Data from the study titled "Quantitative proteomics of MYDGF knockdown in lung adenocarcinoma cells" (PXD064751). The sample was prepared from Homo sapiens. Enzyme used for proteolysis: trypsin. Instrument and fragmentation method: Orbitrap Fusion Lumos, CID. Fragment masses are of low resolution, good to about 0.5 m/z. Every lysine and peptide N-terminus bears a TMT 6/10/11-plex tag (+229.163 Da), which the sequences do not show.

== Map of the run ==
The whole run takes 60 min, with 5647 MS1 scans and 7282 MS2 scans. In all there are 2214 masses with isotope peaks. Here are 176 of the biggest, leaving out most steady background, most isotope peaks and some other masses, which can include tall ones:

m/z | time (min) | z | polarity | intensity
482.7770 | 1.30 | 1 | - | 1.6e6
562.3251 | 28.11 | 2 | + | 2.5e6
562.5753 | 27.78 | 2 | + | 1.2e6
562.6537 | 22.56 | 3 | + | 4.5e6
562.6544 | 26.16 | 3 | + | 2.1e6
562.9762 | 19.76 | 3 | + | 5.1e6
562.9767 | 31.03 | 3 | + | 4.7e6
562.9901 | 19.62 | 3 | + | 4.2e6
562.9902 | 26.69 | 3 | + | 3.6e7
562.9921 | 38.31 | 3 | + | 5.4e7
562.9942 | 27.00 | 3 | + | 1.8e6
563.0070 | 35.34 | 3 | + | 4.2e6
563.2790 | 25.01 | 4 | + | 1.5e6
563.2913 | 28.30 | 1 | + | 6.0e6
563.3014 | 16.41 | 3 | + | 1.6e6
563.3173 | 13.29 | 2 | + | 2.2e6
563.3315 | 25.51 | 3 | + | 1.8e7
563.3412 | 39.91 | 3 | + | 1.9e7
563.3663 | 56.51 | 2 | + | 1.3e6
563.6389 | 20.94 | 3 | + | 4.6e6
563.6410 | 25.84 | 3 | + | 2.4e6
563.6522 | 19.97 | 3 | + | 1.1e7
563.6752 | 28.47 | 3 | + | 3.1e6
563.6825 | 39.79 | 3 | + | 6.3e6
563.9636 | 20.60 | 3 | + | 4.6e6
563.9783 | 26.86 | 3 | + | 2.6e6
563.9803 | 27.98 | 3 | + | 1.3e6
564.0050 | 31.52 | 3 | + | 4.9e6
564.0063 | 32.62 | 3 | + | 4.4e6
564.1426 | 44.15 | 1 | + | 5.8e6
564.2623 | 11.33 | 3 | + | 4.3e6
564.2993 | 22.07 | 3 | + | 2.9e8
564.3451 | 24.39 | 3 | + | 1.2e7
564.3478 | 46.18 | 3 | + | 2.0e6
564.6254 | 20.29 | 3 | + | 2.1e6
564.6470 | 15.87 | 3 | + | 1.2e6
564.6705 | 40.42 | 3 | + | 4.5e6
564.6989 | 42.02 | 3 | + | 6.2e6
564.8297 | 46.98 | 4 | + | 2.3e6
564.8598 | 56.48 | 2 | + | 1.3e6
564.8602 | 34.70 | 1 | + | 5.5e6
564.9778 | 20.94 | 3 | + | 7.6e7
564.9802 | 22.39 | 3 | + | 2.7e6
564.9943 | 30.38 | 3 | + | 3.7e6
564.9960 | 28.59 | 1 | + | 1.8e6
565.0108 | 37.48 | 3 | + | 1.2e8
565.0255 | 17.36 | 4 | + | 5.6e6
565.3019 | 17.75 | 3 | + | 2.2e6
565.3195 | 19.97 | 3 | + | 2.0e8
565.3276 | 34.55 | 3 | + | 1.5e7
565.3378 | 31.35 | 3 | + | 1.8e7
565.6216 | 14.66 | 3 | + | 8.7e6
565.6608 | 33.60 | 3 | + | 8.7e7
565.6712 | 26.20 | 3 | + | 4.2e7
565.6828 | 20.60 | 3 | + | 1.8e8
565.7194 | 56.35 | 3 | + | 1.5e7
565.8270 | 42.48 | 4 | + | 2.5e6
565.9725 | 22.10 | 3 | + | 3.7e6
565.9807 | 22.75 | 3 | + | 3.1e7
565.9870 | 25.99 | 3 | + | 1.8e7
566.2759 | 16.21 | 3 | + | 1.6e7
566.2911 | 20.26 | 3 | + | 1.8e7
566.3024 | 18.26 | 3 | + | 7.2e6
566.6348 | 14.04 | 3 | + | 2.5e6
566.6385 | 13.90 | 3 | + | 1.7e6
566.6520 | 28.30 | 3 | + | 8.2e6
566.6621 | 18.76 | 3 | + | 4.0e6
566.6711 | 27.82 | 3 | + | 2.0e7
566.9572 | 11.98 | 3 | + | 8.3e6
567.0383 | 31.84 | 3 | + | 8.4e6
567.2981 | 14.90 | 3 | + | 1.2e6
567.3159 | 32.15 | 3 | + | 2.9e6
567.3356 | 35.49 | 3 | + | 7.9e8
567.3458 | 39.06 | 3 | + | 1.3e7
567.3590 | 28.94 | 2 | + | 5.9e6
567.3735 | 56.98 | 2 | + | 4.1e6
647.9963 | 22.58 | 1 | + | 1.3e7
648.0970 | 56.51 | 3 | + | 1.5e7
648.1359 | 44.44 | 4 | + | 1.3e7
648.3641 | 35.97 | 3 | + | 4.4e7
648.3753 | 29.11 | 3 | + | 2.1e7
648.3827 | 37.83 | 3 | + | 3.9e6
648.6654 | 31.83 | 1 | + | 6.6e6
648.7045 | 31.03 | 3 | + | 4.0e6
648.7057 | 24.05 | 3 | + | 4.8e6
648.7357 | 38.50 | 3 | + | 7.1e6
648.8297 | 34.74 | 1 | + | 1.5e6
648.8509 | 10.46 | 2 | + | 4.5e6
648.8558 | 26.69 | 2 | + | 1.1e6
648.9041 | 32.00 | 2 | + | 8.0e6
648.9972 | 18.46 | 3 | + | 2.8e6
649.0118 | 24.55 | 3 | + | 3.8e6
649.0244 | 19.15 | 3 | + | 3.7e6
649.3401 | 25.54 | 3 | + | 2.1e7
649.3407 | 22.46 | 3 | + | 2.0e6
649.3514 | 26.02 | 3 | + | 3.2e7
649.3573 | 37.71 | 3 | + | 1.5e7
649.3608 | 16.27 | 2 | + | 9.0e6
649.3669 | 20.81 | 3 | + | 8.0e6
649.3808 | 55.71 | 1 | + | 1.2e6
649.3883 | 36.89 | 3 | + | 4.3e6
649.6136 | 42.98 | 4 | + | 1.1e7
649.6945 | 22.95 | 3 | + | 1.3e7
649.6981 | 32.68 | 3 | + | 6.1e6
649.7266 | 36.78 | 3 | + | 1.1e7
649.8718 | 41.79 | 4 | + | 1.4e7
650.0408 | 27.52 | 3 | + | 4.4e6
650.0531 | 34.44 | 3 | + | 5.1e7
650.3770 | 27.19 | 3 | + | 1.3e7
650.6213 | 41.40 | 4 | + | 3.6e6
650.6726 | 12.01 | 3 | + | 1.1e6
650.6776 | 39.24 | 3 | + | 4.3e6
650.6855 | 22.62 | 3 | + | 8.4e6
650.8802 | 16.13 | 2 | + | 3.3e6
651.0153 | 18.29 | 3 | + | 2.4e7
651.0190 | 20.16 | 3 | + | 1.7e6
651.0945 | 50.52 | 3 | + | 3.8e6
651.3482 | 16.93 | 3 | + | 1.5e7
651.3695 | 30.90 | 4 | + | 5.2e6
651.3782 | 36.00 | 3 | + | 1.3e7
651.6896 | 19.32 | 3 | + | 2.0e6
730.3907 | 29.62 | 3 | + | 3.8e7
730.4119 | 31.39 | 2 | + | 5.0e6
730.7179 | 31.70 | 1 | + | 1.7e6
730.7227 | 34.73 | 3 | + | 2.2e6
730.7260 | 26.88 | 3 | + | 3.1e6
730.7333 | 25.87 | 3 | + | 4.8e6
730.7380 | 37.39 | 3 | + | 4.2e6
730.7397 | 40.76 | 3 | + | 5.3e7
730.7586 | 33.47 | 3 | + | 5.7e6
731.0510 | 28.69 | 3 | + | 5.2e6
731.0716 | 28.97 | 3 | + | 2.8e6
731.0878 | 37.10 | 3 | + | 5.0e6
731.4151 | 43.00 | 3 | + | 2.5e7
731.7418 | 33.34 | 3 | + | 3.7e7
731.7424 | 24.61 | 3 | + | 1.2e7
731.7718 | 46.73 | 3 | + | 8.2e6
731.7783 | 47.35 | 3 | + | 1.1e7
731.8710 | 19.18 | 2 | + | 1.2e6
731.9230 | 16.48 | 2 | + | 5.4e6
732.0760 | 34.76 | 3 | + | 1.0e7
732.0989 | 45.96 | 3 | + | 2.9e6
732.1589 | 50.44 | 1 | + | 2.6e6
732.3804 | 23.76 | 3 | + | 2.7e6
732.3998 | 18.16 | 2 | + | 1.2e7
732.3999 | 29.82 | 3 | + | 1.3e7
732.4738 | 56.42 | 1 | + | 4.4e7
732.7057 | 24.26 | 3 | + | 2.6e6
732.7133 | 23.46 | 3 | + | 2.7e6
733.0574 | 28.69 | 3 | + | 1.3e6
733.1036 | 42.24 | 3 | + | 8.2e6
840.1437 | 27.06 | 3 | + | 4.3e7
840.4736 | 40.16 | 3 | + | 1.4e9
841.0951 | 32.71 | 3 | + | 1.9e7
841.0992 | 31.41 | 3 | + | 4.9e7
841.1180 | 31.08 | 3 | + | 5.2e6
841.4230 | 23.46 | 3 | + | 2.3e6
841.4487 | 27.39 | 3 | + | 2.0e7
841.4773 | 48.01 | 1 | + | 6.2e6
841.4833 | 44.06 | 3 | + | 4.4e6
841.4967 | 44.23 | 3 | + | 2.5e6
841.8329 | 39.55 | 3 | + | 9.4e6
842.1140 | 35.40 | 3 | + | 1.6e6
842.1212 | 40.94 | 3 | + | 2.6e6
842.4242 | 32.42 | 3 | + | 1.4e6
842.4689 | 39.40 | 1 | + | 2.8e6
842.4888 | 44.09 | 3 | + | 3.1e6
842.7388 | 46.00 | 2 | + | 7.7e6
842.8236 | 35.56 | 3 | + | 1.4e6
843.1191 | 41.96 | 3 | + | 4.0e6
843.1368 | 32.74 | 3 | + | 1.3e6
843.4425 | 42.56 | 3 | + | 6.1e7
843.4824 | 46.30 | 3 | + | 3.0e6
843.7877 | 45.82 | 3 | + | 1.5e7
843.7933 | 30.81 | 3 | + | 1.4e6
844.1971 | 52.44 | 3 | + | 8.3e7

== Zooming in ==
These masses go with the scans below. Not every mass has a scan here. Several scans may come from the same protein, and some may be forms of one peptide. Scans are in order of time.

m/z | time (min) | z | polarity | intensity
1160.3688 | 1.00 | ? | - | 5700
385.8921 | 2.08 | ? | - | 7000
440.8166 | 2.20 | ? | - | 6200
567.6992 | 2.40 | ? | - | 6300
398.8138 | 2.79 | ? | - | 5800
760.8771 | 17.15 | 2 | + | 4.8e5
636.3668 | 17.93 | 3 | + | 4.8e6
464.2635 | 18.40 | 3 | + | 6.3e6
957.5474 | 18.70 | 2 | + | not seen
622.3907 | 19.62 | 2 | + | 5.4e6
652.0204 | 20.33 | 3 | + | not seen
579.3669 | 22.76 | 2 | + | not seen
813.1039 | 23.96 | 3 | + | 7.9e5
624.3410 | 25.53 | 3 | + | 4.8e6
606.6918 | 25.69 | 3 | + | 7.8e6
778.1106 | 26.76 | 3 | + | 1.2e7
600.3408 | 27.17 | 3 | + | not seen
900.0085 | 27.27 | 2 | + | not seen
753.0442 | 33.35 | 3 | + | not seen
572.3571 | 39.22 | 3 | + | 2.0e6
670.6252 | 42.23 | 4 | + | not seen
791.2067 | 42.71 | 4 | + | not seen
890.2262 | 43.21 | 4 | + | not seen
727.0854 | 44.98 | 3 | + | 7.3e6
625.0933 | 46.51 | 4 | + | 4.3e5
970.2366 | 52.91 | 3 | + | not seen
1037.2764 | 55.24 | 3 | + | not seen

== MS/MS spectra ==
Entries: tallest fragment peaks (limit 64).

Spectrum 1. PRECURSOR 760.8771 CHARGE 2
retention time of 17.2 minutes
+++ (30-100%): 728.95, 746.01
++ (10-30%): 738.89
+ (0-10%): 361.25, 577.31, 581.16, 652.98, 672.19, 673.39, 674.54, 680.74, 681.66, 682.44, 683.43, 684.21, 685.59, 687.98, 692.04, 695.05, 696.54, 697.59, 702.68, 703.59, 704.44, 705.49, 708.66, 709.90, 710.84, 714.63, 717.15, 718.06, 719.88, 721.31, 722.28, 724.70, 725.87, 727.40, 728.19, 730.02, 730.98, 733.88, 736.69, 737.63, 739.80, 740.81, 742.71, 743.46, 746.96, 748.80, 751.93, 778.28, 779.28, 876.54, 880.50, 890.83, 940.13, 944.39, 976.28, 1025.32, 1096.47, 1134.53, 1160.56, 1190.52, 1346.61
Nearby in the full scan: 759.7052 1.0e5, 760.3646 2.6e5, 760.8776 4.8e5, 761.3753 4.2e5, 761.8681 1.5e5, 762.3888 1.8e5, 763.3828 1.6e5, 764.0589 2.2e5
First choice: THLM(ox)SESEWR
Confidence: 0.90
Competing matches: -
Source protein: Cyclin-dependent kinases regulatory subunit 1 (CKS1B, P61024)
Fragment matches: 361.25 -> y2, 577.31 -> y4, 751.93 -> precursor-H2O^2+, 944.39 -> b6, 1160.56 -> b8

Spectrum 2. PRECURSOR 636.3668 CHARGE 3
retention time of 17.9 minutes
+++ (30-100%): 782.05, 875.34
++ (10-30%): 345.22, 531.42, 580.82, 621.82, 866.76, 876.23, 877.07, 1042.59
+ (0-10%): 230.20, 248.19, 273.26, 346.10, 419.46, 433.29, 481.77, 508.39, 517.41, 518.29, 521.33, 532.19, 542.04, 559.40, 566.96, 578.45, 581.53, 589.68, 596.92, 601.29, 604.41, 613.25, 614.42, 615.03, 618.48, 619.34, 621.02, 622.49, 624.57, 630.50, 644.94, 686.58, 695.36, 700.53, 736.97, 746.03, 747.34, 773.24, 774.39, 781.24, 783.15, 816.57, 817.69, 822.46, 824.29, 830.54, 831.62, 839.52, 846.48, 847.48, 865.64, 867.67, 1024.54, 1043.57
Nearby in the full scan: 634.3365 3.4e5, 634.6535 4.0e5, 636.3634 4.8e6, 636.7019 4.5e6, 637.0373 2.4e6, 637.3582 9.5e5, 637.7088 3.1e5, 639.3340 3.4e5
First choice: N(deam)YKPVVQTTGNAR
Confidence: 0.99
Competing matches: -
Source protein: Neutral cholesterol ester hydrolase 1 (NCEH1, Q6PIU2)
Fragment matches: 345.22 -> b1, 433.29 -> b3^2+, 508.39 -> b2, 531.42 -> b5^2+, 580.82 -> b6^2+, 619.34 -> y6, 630.50 -> precursor-H2O^3+, 644.94 -> b7^2+, 695.36 -> b8^2+, 700.53 -> y11^2+, 746.03 -> b9^2+, 747.34 -> y7, 782.05 -> y12^2+, 831.62 -> b11^2+, 846.48 -> y8, 866.76 -> b12^2+, 1024.54 -> y10-H2O, 1042.59 -> y10

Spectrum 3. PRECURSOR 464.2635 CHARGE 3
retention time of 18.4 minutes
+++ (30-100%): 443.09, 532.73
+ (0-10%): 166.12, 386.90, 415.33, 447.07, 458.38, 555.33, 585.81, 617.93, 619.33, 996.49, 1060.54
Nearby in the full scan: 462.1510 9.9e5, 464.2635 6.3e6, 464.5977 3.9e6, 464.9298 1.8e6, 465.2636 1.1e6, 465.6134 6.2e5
First choice: M(ox)LEAQLERR
Confidence: 0.90
Competing matches: -
Source protein: Mitotic spindle assembly checkpoint protein MAD1 (MAD1L1, Q9Y6D9)
Fragment matches: 166.12 -> y2^2+, 386.90 -> y6^2+, 443.09 -> y3-NH3 or y7-NH3^2+, 619.33 -> b3, 1060.54 -> b7

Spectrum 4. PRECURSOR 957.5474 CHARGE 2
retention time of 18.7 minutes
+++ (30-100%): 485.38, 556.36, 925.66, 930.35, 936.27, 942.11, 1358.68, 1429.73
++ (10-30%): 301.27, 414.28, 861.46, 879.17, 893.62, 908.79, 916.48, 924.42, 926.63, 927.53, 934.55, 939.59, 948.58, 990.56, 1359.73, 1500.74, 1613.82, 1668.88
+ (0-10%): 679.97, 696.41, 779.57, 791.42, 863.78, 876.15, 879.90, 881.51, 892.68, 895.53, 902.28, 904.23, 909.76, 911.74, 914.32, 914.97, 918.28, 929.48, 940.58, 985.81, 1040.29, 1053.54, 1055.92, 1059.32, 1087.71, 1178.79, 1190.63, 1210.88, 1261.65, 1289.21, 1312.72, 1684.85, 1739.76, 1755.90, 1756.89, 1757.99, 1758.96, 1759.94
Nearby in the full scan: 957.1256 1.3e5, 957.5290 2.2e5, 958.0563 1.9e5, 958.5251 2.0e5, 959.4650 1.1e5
First choice: ALAAPAAEEKEEAR
Confidence: 0.99
Competing matches: -
Source protein: Large neutral amino acids transporter small subunit 1 (SLC7A5, Q01650)
Fragment matches: 301.27 -> b1, 414.28 -> b2, 485.38 -> b3, 556.36 -> b4, 679.97 -> y10^2+, 696.41 -> a6, 861.46 -> y5, 924.42 -> b8, 948.58 -> precursor-H2O^2+, 990.56 -> y6, 1053.54 -> b9, 1190.63 -> y8, 1261.65 -> y9, 1358.68 -> y10, 1359.73 -> y10 M+1, 1429.73 -> y11, 1500.74 -> y12, 1613.82 -> y13, 1668.88 -> b12

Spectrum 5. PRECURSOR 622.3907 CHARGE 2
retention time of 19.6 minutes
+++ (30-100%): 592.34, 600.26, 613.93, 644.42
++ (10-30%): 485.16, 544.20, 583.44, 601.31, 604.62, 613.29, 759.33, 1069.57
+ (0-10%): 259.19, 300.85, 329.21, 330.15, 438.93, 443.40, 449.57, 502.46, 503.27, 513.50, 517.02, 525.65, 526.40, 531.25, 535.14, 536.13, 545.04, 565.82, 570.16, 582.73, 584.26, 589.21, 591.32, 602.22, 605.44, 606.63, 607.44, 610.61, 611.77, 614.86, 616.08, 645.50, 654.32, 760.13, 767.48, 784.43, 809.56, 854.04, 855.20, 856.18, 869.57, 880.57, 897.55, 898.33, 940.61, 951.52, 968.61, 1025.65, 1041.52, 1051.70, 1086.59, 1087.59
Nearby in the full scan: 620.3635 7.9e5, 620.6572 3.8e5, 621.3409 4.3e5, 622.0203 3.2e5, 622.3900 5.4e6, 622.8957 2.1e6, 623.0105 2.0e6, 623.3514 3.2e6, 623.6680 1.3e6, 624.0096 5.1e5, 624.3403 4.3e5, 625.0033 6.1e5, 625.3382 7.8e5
First choice: VRDIAIATR
Confidence: 0.99
Competing matches: -
Source protein: ATPase family AAA domain-containing protein 3A (ATAD3A, Q9NVI7) (or a close relative)
Fragment matches: 485.16 -> b2, 531.25 -> y5, 535.14 -> b8^2+, 583.44 -> b3-NH3, 584.26 -> b3-NH3 M+1, 600.26 -> b3, 613.29 -> precursor-H2O^2+, 644.42 -> y6, 645.50 -> y6 M+1, 759.33 -> y7, 767.48 -> b5-NH3, 784.43 -> b5, 880.57 -> b6-NH3, 951.52 -> b7-NH3, 968.61 -> b7, 1051.70 -> b8-H2O, 1069.57 -> b8

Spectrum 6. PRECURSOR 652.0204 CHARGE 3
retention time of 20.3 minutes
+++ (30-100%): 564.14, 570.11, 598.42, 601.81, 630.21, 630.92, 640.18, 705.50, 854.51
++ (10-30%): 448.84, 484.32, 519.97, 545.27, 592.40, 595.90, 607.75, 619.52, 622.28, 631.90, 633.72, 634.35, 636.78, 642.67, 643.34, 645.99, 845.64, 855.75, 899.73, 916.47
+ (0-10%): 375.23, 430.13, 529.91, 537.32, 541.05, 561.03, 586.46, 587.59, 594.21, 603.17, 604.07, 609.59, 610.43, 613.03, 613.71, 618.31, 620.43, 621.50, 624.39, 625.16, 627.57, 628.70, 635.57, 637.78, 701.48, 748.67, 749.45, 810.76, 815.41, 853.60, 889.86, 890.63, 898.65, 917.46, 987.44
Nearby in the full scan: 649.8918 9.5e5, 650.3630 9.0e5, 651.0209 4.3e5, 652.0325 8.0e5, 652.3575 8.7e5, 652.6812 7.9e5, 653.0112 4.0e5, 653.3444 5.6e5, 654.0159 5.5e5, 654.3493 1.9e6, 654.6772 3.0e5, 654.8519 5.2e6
First choice: AHVIVM(ox)AATNRPNSID
Confidence: 0.99
Competing matches: -
Source protein: Transitional endoplasmic reticulum ATPase (VCP, P55072)
Fragment matches: 448.84 -> b6^2+, 484.32 -> b7^2+, 519.97 -> b8^2+, 529.91 -> y10^2+, 537.32 -> b3, 545.27 -> y5, 570.11 -> b14^3+ or b9^2+, 603.17 -> y11^2+, 627.57 -> b10^2+, 701.48 -> y6, 705.50 -> b11^2+, 749.45 -> b5, 815.41 -> y7, 845.64 -> b14-H2O^2+, 854.51 -> b14^2+, 916.47 -> y8, 917.46 -> y8 M+1, 987.44 -> y9

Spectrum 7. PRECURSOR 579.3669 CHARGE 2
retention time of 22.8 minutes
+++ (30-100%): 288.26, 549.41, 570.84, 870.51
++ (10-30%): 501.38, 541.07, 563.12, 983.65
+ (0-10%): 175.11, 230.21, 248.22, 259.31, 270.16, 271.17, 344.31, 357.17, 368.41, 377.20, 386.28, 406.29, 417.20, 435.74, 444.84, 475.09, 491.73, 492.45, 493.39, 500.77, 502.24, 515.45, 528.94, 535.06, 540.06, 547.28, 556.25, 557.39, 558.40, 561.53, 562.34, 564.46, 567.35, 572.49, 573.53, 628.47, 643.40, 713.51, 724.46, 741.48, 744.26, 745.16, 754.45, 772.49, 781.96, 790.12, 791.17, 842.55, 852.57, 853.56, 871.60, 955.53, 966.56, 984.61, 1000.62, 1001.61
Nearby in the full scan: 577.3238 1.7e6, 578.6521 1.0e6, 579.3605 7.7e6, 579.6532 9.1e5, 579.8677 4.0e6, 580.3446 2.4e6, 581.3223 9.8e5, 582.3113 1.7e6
First choice: RELIELR
Confidence: 0.85
Competing matches: RELLELR [0.10]
Mass alone cannot separate the I and L versions.
Source protein: Protein TFG (TFG, Q92734) (or a close relative)
Fragment matches (best match): 175.11 -> y1, 270.16 -> y2-H2O, 271.17 -> y2-NH3, 288.26 -> y2, 386.28 -> b1, 515.45 -> b2, 570.84 -> precursor-H2O^2+, 643.40 -> y5, 713.51 -> a4, 724.46 -> b4-NH3, 741.48 -> b4, 754.45 -> y6-H2O, 772.49 -> y6, 842.55 -> a5, 853.56 -> b5-NH3, 870.51 -> b5, 871.60 -> b5 M+1, 966.56 -> b6-NH3, 983.65 -> b6, 984.61 -> b6 M+1

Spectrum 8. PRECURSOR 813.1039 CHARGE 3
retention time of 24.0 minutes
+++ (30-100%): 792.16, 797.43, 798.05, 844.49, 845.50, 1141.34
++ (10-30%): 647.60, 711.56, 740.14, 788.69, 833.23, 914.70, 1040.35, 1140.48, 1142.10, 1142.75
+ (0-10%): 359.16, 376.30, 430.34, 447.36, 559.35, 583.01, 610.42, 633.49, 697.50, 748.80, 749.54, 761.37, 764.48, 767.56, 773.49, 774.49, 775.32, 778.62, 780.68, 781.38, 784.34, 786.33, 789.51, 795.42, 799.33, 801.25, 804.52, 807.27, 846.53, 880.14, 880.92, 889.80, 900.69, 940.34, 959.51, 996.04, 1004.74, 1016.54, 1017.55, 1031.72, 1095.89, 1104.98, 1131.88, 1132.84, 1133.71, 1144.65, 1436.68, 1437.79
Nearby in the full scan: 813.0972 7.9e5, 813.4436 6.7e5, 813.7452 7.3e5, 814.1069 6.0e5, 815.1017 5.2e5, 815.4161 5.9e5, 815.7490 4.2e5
First choice: EAETFKEQGN(deam)AYYAK
Confidence: 0.98
Competing matches: -
Source protein: DnaJ homolog subfamily C member 7 (DNAJC7, Q99615)
Fragment matches: 359.16 -> b1, 376.30 -> y1, 447.36 -> y2, 559.35 -> b3, 583.01 -> b6^2+, 610.42 -> y3, 647.60 -> b7^2+, 711.56 -> b8^2+, 740.14 -> b9^2+, 773.49 -> y4, 774.49 -> y4 M+1, 788.69 -> b10-H2O^2+, 797.43 -> b10^2+, 833.23 -> b11^2+, 844.49 -> y5, 845.50 -> y5 M+1, 889.80 -> y11^2+, 914.70 -> b12^2+, 940.34 -> y12^2+, 959.51 -> y6, 1004.74 -> y13^2+, 1016.54 -> y7, 1017.55 -> y7 M+1, 1040.35 -> y14^2+, 1144.65 -> y8

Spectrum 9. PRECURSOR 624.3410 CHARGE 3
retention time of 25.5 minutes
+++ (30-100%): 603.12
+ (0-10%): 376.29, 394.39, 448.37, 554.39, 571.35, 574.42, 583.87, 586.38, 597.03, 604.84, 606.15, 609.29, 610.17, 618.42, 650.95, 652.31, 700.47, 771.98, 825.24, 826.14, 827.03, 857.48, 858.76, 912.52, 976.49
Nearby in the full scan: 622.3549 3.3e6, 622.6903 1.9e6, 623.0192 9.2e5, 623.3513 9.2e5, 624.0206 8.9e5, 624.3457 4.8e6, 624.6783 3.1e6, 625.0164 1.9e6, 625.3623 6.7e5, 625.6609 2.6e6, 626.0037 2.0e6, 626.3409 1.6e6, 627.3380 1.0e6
First choice: VLEEM(ox)ESRFEK
Confidence: 0.90
Competing matches: -
Source protein: Protein lin-7 homolog C (LIN7C, Q9NUP9)
Fragment matches: 448.37 -> y5^2+, 554.39 -> b3-NH3, 618.42 -> precursor-H2O^3+, 976.49 -> b6

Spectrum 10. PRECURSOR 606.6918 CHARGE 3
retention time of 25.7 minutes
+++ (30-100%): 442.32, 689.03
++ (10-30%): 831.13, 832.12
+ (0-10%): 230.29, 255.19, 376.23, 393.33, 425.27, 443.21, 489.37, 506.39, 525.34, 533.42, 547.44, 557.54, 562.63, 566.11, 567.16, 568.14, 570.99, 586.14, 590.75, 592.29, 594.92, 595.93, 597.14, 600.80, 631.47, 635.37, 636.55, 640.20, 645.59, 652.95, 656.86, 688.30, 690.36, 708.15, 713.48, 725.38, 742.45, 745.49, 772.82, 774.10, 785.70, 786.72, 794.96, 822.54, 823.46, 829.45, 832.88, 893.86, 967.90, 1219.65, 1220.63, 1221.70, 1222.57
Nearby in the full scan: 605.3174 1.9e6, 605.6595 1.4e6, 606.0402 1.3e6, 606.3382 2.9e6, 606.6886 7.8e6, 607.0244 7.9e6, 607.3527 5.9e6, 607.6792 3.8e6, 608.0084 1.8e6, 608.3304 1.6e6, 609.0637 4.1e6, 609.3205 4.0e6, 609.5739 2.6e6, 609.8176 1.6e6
First choice: YLETKPADLGPR
Confidence: 0.99
Competing matches: -
Source protein: tRNA-dihydrouridine(47) synthase [NAD(P)(+)]-like (DUS3L, Q96G46)
Fragment matches: 425.27 -> y4-NH3, 442.32 -> y4, 443.21 -> y4 M+1, 547.44 -> b5^2+, 592.29 -> y9^2+, 600.80 -> precursor-H2O^3+, 635.37 -> b3, 636.55 -> b3 M+1, 689.03 -> b8^2+, 713.48 -> y11^2+, 725.38 -> y7, 745.49 -> b9^2+, 774.10 -> b10^2+, 822.54 -> b11^2+

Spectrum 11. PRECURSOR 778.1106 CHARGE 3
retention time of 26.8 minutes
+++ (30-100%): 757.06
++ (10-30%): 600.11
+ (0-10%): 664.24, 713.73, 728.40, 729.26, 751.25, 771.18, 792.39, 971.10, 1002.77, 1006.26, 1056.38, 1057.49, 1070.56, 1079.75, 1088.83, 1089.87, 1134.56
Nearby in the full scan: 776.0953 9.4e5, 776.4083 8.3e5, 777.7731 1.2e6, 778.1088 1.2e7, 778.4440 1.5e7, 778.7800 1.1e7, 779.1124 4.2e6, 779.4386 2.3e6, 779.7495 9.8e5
First choice: VVLNKADQVDTQQLM(ox)R
Confidence: 0.90
Competing matches: -
Source protein: EH domain-containing protein 4 (EHD4, Q9H223)
Fragment matches: 600.11 -> b7^2+, 771.18 -> b10^2+, 1070.56 -> b15-H2O^2+, 1134.56 -> y9

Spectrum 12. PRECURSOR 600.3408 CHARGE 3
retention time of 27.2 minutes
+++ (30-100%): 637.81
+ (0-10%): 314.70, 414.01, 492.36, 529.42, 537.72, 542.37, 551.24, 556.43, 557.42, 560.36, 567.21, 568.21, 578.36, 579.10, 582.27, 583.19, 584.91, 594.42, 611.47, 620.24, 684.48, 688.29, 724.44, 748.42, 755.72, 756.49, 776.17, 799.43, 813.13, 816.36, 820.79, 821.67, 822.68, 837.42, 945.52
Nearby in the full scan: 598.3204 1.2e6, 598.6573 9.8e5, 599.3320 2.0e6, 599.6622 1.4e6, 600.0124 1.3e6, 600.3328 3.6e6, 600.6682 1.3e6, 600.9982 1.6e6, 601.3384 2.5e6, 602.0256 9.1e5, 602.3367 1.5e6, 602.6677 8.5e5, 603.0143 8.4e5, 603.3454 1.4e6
First choice: LREILEQQQQER
Confidence: 0.99
Competing matches: -
Source protein: Zinc finger protein 277 (ZNF277, Q9NRM2)
Fragment matches: 492.36 -> b6^2+, 556.43 -> b7^2+, 594.42 -> precursor-H2O^3+, 684.48 -> b9^2+, 724.44 -> b4-NH3, 748.42 -> b10^2+, 813.13 -> b11^2+, 816.36 -> y6

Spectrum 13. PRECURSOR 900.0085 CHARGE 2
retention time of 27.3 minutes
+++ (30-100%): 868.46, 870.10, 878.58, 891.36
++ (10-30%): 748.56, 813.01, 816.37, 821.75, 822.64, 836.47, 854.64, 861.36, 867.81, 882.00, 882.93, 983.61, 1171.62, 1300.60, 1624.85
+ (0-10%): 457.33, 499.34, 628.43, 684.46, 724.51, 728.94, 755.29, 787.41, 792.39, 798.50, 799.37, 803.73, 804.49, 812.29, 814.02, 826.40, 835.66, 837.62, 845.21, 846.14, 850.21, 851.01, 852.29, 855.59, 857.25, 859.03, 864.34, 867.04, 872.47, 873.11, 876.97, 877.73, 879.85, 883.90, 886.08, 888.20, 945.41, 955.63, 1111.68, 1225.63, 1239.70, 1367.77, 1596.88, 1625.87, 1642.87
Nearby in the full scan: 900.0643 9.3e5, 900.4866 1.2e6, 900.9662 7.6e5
The same neutral mass as scan 12, in a different charge state and at about the same time. Recurring here: that scan's b9^2+, b10^2+, b11^2+ and y6.
First choice: LREILEQQQQER
Confidence: 0.99
Competing matches: -
Source protein: Zinc finger protein 277 (ZNF277, Q9NRM2)
Fragment matches: 499.34 -> b2, 628.43 -> b3, 684.46 -> b9^2+, 724.51 -> b4-NH3, 728.94 -> y11^2+, 748.56 -> b10^2+, 813.01 -> b11^2+, 816.37 -> y6, 836.47 -> b5-H2O, 854.64 -> b5, 855.59 -> b5 M+1, 891.36 -> precursor-H2O^2+, 945.41 -> y7, 955.63 -> a6, 983.61 -> b6, 1111.68 -> b7, 1171.62 -> y9, 1239.70 -> b8, 1300.60 -> y10, 1367.77 -> b9, 1596.88 -> a11, 1624.85 -> b11, 1625.87 -> b11 M+1

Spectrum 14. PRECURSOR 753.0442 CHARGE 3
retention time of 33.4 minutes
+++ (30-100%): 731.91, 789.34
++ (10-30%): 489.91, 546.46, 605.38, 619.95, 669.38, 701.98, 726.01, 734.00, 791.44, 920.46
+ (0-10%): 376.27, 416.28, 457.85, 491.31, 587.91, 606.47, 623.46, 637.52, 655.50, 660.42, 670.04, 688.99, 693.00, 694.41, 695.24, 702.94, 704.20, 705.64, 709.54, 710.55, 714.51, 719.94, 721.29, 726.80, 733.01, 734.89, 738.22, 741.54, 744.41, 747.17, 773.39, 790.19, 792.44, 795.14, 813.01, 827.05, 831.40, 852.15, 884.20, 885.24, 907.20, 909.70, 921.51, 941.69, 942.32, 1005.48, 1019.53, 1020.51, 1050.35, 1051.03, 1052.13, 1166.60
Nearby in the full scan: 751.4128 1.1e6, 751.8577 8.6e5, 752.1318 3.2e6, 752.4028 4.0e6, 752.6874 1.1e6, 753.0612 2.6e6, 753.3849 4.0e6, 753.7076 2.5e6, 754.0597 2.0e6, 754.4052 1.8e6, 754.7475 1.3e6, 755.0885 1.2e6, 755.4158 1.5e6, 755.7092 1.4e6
First choice: TFTDHM(ox)LM(ox)VEWNDK
Confidence: 0.99
Competing matches: -
Source protein: Branched-chain-amino-acid aminotransferase, mitochondrial (BCAT2, O15382)
Fragment matches: 376.27 -> y1, 489.91 -> b6^2+, 491.31 -> y2, 546.46 -> b7^2+, 605.38 -> y3, 606.47 -> y3 M+1, 619.95 -> b8^2+, 669.38 -> b9^2+, 694.41 -> b4, 695.24 -> b4 M+1, 734.00 -> b10^2+, 791.44 -> y4, 792.44 -> y4 M+1, 831.40 -> b5, 884.20 -> b12^2+, 920.46 -> y5, 921.51 -> y5 M+1, 1019.53 -> y6, 1020.51 -> y6 M+1, 1166.60 -> y7

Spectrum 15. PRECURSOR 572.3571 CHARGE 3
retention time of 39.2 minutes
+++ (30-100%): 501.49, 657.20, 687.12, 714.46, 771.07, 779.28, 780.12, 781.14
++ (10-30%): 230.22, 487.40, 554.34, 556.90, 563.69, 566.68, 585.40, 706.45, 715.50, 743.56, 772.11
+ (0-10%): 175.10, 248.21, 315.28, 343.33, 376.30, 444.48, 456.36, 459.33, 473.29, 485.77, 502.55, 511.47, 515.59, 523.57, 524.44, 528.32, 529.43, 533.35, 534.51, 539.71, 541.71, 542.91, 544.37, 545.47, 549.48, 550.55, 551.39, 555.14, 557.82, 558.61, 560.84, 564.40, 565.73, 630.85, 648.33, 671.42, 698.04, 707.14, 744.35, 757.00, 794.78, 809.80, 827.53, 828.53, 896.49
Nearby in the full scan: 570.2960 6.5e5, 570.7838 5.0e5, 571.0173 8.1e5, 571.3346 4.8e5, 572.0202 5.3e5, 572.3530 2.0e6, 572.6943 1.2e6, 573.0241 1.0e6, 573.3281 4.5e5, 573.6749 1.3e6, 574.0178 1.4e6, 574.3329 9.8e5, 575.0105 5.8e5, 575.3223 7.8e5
First choice: ILEELQKVER
Confidence: 0.99
Competing matches: -
Source protein: Ankyrin repeat domain-containing protein 17 (ANKRD17, O75179)
Fragment matches: 175.10 -> y1, 315.28 -> a1, 343.33 -> b1, 456.36 -> b2, 501.49 -> y6^2+, 556.90 -> y7-H2O^2+, 566.68 -> precursor-H2O^3+, 585.40 -> b3, 657.20 -> b7^2+, 687.12 -> y9^2+, 706.45 -> b8^2+, 714.46 -> b4, 715.50 -> b4 M+1, 743.56 -> y4-NH3, 771.07 -> b9^2+, 827.53 -> b5, 828.53 -> b5 M+1

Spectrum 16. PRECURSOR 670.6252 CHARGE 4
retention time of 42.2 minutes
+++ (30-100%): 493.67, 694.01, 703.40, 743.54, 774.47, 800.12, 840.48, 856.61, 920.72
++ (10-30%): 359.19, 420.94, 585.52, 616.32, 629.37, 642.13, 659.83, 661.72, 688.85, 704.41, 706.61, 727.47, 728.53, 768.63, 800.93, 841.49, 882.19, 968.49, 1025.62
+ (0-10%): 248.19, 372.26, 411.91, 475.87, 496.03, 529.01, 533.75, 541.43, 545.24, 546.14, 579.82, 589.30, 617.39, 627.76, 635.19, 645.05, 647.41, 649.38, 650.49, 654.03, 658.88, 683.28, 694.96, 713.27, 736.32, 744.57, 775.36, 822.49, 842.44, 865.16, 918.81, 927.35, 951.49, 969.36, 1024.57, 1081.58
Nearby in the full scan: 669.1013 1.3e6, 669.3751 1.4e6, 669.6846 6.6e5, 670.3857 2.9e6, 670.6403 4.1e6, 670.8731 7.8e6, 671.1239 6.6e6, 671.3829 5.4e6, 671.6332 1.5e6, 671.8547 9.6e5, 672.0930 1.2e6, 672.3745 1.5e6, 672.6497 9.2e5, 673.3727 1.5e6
First choice: ERVESLSQVEVILQHSAADIAR
Confidence: 0.99
Competing matches: -
Source protein: Laminin subunit beta-1 (LAMB1, P07942)
Fragment matches: 359.19 -> y3 or b1, 372.26 -> b4^2+, 420.94 -> y8^2+, 541.43 -> y10^2+, 545.24 -> y5, 579.82 -> b8^2+ or y16^3+, 616.32 -> y6, 617.39 -> y6 M+1, 629.37 -> b9^2+, 647.41 -> y12^2+, 659.83 -> b15^3+, 688.85 -> b16^3+, 694.01 -> b10^2+, 703.40 -> y7, 704.41 -> y7 M+1, 743.54 -> b11^2+, 774.47 -> y21^3+ or b19^3+, 800.12 -> b12^2+, 822.49 -> y8-H2O, 840.48 -> y8, 841.49 -> y8 M+1, 856.61 -> b13^2+, 920.72 -> b14^2+, 951.49 -> y9-NH3, 968.49 -> y9, 969.36 -> y9 M+1, 1081.58 -> y10

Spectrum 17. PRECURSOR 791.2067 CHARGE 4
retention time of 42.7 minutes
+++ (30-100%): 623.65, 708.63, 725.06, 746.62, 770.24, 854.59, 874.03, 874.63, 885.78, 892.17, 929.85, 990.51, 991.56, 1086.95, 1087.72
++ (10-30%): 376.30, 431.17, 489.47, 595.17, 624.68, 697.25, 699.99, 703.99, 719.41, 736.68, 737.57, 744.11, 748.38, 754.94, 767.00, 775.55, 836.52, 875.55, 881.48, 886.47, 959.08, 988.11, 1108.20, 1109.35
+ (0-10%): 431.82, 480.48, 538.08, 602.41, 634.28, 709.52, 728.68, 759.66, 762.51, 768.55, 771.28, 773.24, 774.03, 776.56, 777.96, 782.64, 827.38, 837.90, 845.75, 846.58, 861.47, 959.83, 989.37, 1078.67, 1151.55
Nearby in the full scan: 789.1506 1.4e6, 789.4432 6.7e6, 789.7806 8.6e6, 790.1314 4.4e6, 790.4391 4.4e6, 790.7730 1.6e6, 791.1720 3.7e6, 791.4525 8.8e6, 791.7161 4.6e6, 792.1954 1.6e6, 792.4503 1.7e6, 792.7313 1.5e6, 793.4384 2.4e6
First choice: GM(ox)SLNLEPDNVGVVVFGNDKLIK
Confidence: 0.99
Competing matches: -
Source protein: ATP synthase F(1) complex subunit alpha, mitochondrial (ATP5F1A, P25705)
Fragment matches: 376.30 -> y1, 480.48 -> y4^2+, 489.47 -> y2, 538.08 -> y5^2+, 595.17 -> y6^2+, 602.41 -> y3, 623.65 -> y7^2+, 634.28 -> b4, 697.25 -> y8^2+, 708.63 -> b11^2+, 725.06 -> y16^3+, 746.62 -> y9^2+, 748.38 -> b5, 845.75 -> y11^2+, 861.47 -> b6, 874.03 -> y12^2+, 881.48 -> y20^3+, 885.78 -> b15^2+, 959.08 -> b16^2+, 990.51 -> b7, 991.56 -> b7 M+1, 1086.95 -> y16^2+, 1151.55 -> y17^2+

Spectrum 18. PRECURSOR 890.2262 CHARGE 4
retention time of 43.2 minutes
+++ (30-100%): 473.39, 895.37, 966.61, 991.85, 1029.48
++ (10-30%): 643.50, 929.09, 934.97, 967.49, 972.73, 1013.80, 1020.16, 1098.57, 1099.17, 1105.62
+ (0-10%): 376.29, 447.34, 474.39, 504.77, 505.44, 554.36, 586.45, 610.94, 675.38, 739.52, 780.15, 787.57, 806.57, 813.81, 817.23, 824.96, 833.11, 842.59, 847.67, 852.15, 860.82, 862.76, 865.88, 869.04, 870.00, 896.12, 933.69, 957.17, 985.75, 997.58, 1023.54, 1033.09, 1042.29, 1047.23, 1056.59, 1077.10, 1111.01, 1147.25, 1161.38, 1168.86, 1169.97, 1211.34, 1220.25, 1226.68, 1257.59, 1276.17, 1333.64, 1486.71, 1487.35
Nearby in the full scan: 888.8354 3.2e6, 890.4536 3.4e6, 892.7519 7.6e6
First choice: NSQLDKNSEVYQEVQAM(ox)FDTLGIPK
Confidence: 0.99
Competing matches: -
Source protein: Protein FAM98B (FAM98B, Q52LJ0)
Fragment matches: 376.29 -> y1, 473.39 -> y2, 474.39 -> y2 M+1, 586.45 -> y3, 643.50 -> y4, 847.67 -> y13^2+, 869.04 -> b11^2+, 957.17 -> y21-H2O^3+, 972.73 -> y7, 997.58 -> b13^2+, 1047.23 -> b14^2+, 1111.01 -> b15^2+, 1211.34 -> b17-H2O^2+, 1220.25 -> b17^2+

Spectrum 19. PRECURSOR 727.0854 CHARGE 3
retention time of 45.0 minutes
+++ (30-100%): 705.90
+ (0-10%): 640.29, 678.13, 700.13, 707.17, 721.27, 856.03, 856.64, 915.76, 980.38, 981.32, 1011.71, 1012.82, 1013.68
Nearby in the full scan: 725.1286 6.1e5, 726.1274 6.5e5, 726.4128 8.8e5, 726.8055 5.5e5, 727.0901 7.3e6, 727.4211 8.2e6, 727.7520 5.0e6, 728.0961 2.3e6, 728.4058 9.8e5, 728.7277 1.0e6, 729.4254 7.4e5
First choice: VANIIAEVAKNEFM(ox)R
Confidence: 0.60
Competing matches: -
Source protein: Rap1 GTPase-GDP dissociation stimulator 1 (RAP1GDS1, P52306), if the peptide is right
Fragment matches: 856.03 -> b12^2+

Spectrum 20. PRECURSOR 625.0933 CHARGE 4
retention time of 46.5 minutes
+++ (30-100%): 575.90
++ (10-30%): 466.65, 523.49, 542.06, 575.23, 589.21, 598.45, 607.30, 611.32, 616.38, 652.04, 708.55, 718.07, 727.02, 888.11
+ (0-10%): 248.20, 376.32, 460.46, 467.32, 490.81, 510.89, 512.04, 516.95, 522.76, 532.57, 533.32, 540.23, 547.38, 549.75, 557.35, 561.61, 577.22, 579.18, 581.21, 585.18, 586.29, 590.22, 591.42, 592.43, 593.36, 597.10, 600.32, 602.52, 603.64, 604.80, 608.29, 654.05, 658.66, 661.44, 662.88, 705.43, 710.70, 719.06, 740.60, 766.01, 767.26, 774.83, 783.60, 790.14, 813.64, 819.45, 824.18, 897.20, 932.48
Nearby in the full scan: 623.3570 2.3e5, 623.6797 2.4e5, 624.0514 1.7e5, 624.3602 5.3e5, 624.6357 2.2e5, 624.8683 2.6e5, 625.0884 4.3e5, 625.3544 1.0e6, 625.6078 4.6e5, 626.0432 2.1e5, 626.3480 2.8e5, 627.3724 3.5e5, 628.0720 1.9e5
First choice: NM(ox)AEQIIQEIYSQIQSK
Confidence: 0.99
Competing matches: -
Source protein: Transketolase (TKT, P29401)
Fragment matches: 376.32 -> y1, 523.49 -> b7^2+, 542.06 -> y7^2+, 591.42 -> y3, 598.45 -> y8^2+, 652.04 -> b9^2+, 662.88 -> y9^2+, 708.55 -> b10^2+, 718.07 -> y10-H2O^2+, 727.02 -> y10^2+, 783.60 -> y11^2+, 819.45 -> b5, 932.48 -> b6

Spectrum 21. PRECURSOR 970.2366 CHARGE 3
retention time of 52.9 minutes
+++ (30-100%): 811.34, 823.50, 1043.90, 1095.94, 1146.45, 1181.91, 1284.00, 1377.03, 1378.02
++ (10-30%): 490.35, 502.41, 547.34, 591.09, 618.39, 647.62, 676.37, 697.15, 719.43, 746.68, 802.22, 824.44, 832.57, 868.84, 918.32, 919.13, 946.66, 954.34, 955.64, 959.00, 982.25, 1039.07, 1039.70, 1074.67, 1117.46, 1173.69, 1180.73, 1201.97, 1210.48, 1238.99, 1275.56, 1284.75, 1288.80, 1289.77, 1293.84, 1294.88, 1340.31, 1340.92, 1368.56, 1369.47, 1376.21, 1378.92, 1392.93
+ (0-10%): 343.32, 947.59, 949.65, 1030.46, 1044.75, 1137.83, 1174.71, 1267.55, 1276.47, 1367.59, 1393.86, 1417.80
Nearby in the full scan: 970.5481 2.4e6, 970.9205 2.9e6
First choice: IFQTLNGAVDEVVLKFENGK
Confidence: 0.99
Competing matches: -
Source protein: Procollagen-lysine,2-oxoglutarate 5-dioxygenase 2 (PLOD2, O00469)
Fragment matches: 343.32 -> b1, 490.35 -> b2, 547.34 -> y3, 591.09 -> y6^2+, 618.39 -> b3, 647.62 -> y7^2+, 676.37 -> y4, 697.15 -> y8^2+, 719.43 -> b4, 746.68 -> y9^2+, 811.34 -> y10^2+, 823.50 -> y5, 824.44 -> y5 M+1, 832.57 -> b5, 868.84 -> y11^2+, 918.32 -> y12^2+, 946.66 -> b6, 947.59 -> b6 M+1, 982.25 -> y14^2+, 1039.07 -> y15^2+, 1043.90 -> b15^2+, 1074.67 -> b8, 1095.94 -> y16^2+, 1117.46 -> b16^2+, 1146.45 -> y17^2+, 1173.69 -> b9, 1174.71 -> b9 M+1, 1180.73 -> y6, 1181.91 -> b17^2+, 1210.48 -> y18^2+, 1238.99 -> b18^2+, 1267.55 -> b19^2+, 1284.00 -> y19^2+, 1288.80 -> b10, 1289.77 -> b10 M+1, 1293.84 -> y7, 1294.88 -> y7 M+1, 1392.93 -> y8, 1393.86 -> y8 M+1, 1417.80 -> b11

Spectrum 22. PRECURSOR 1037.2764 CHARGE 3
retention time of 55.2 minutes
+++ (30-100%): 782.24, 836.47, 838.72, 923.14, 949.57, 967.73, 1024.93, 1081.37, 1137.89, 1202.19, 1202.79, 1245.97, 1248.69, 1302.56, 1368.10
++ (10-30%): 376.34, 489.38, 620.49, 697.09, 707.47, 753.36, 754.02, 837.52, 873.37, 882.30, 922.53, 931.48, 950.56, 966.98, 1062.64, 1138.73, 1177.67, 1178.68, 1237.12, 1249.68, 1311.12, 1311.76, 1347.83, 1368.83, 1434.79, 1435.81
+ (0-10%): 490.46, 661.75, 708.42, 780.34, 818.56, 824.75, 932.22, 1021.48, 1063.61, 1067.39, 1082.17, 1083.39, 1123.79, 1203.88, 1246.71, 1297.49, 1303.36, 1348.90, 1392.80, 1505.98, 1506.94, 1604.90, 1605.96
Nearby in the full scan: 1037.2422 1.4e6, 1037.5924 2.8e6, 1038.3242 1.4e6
First choice: LKGYTNWAIGLSVADLIESMLK
Confidence: 0.99
Competing matches: -
Source protein: L-lactate dehydrogenase B chain (LDHB, P07195)
Fragment matches: 376.34 -> y1, 489.38 -> y2, 490.46 -> y2 M+1, 620.49 -> y3, 697.09 -> b8^2+, 707.47 -> y4, 708.42 -> y4 M+1, 753.36 -> b9^2+, 782.24 -> b10^2+, 818.56 -> y5-H2O, 836.47 -> y5, 837.52 -> y5 M+1, 838.72 -> b11^2+, 882.30 -> b12^2+, 922.53 -> b13-H2O^2+, 931.48 -> b13^2+ or y6-H2O, 949.57 -> y6, 950.56 -> y6 M+1, 966.98 -> b14^2+, 1024.93 -> b15^2+, 1062.64 -> y7, 1063.61 -> y7 M+1, 1081.37 -> b16^2+, 1137.89 -> b17^2+, 1177.67 -> y8, 1178.68 -> y8 M+1, 1202.19 -> b18^2+, 1245.97 -> b19^2+, 1248.69 -> y9, 1249.68 -> y9 M+1, 1311.12 -> b20^2+, 1347.83 -> y10, 1348.90 -> y10 M+1, 1368.10 -> b21^2+, 1392.80 -> b8, 1434.79 -> y11, 1435.81 -> y11 M+1, 1505.98 -> b9, 1506.94 -> b9 M+1, 1604.90 -> y13, 1605.96 -> y13 M+1

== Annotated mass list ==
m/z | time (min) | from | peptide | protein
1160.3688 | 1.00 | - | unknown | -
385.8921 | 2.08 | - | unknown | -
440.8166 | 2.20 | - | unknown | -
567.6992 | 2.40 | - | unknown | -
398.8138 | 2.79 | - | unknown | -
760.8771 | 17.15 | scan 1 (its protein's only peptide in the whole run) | THLM(ox)SESEWR | CKS1B (rests on one peptide)
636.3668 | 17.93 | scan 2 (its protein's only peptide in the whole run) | N(deam)YKPVVQTTGNAR | NCEH1 (rests on one peptide)
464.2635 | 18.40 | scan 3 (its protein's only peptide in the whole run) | M(ox)LEAQLERR | MAD1L1 (rests on one peptide)
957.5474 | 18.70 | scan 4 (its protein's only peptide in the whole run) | ALAAPAAEEKEEAR | SLC7A5 (rests on one peptide)
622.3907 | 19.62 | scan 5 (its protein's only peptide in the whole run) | VRDIAIATR | ATAD3A (or a close relative) (rests on one peptide)
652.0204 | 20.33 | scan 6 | AHVIVM(ox)AATNRPNSID | VCP
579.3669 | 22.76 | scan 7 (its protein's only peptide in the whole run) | RELIELR | TFG (or a close relative) (rests on one peptide)
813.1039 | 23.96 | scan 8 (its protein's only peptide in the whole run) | EAETFKEQGN(deam)AYYAK | DNAJC7 (rests on one peptide)
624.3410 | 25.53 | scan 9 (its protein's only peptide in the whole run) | VLEEM(ox)ESRFEK | LIN7C (rests on one peptide)
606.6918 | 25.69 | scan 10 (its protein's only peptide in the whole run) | YLETKPADLGPR | DUS3L (rests on one peptide)
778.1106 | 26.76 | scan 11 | VVLNKADQVDTQQLM(ox)R | EHD4
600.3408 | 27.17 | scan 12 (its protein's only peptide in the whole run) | LREILEQQQQER | ZNF277 (rests on one peptide)
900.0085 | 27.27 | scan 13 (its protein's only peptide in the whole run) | LREILEQQQQER | ZNF277 (rests on one peptide)
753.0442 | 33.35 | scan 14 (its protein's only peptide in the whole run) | TFTDHM(ox)LM(ox)VEWNDK | BCAT2 (rests on one peptide)
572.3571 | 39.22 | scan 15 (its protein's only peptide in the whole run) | ILEELQKVER | ANKRD17 (rests on one peptide)
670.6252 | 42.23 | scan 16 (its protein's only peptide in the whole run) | ERVESLSQVEVILQHSAADIAR | LAMB1 (rests on one peptide)
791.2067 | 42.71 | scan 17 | GM(ox)SLNLEPDNVGVVVFGNDKLIK | ATP5F1A
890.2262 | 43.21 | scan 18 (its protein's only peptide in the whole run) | NSQLDKNSEVYQEVQAM(ox)FDTLGIPK | FAM98B (rests on one peptide)
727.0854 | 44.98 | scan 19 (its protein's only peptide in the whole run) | VANIIAEVAKNEFM(ox)R (uncertain) | RAP1GDS1, if the peptide is right (rests on one peptide)
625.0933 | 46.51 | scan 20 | NM(ox)AEQIIQEIYSQIQSK | TKT
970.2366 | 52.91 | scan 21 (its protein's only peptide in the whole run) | IFQTLNGAVDEVVLKFENGK | PLOD2 (rests on one peptide)
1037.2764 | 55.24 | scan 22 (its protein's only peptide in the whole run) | LKGYTNWAIGLSVADLIESMLK | LDHB (rests on one peptide)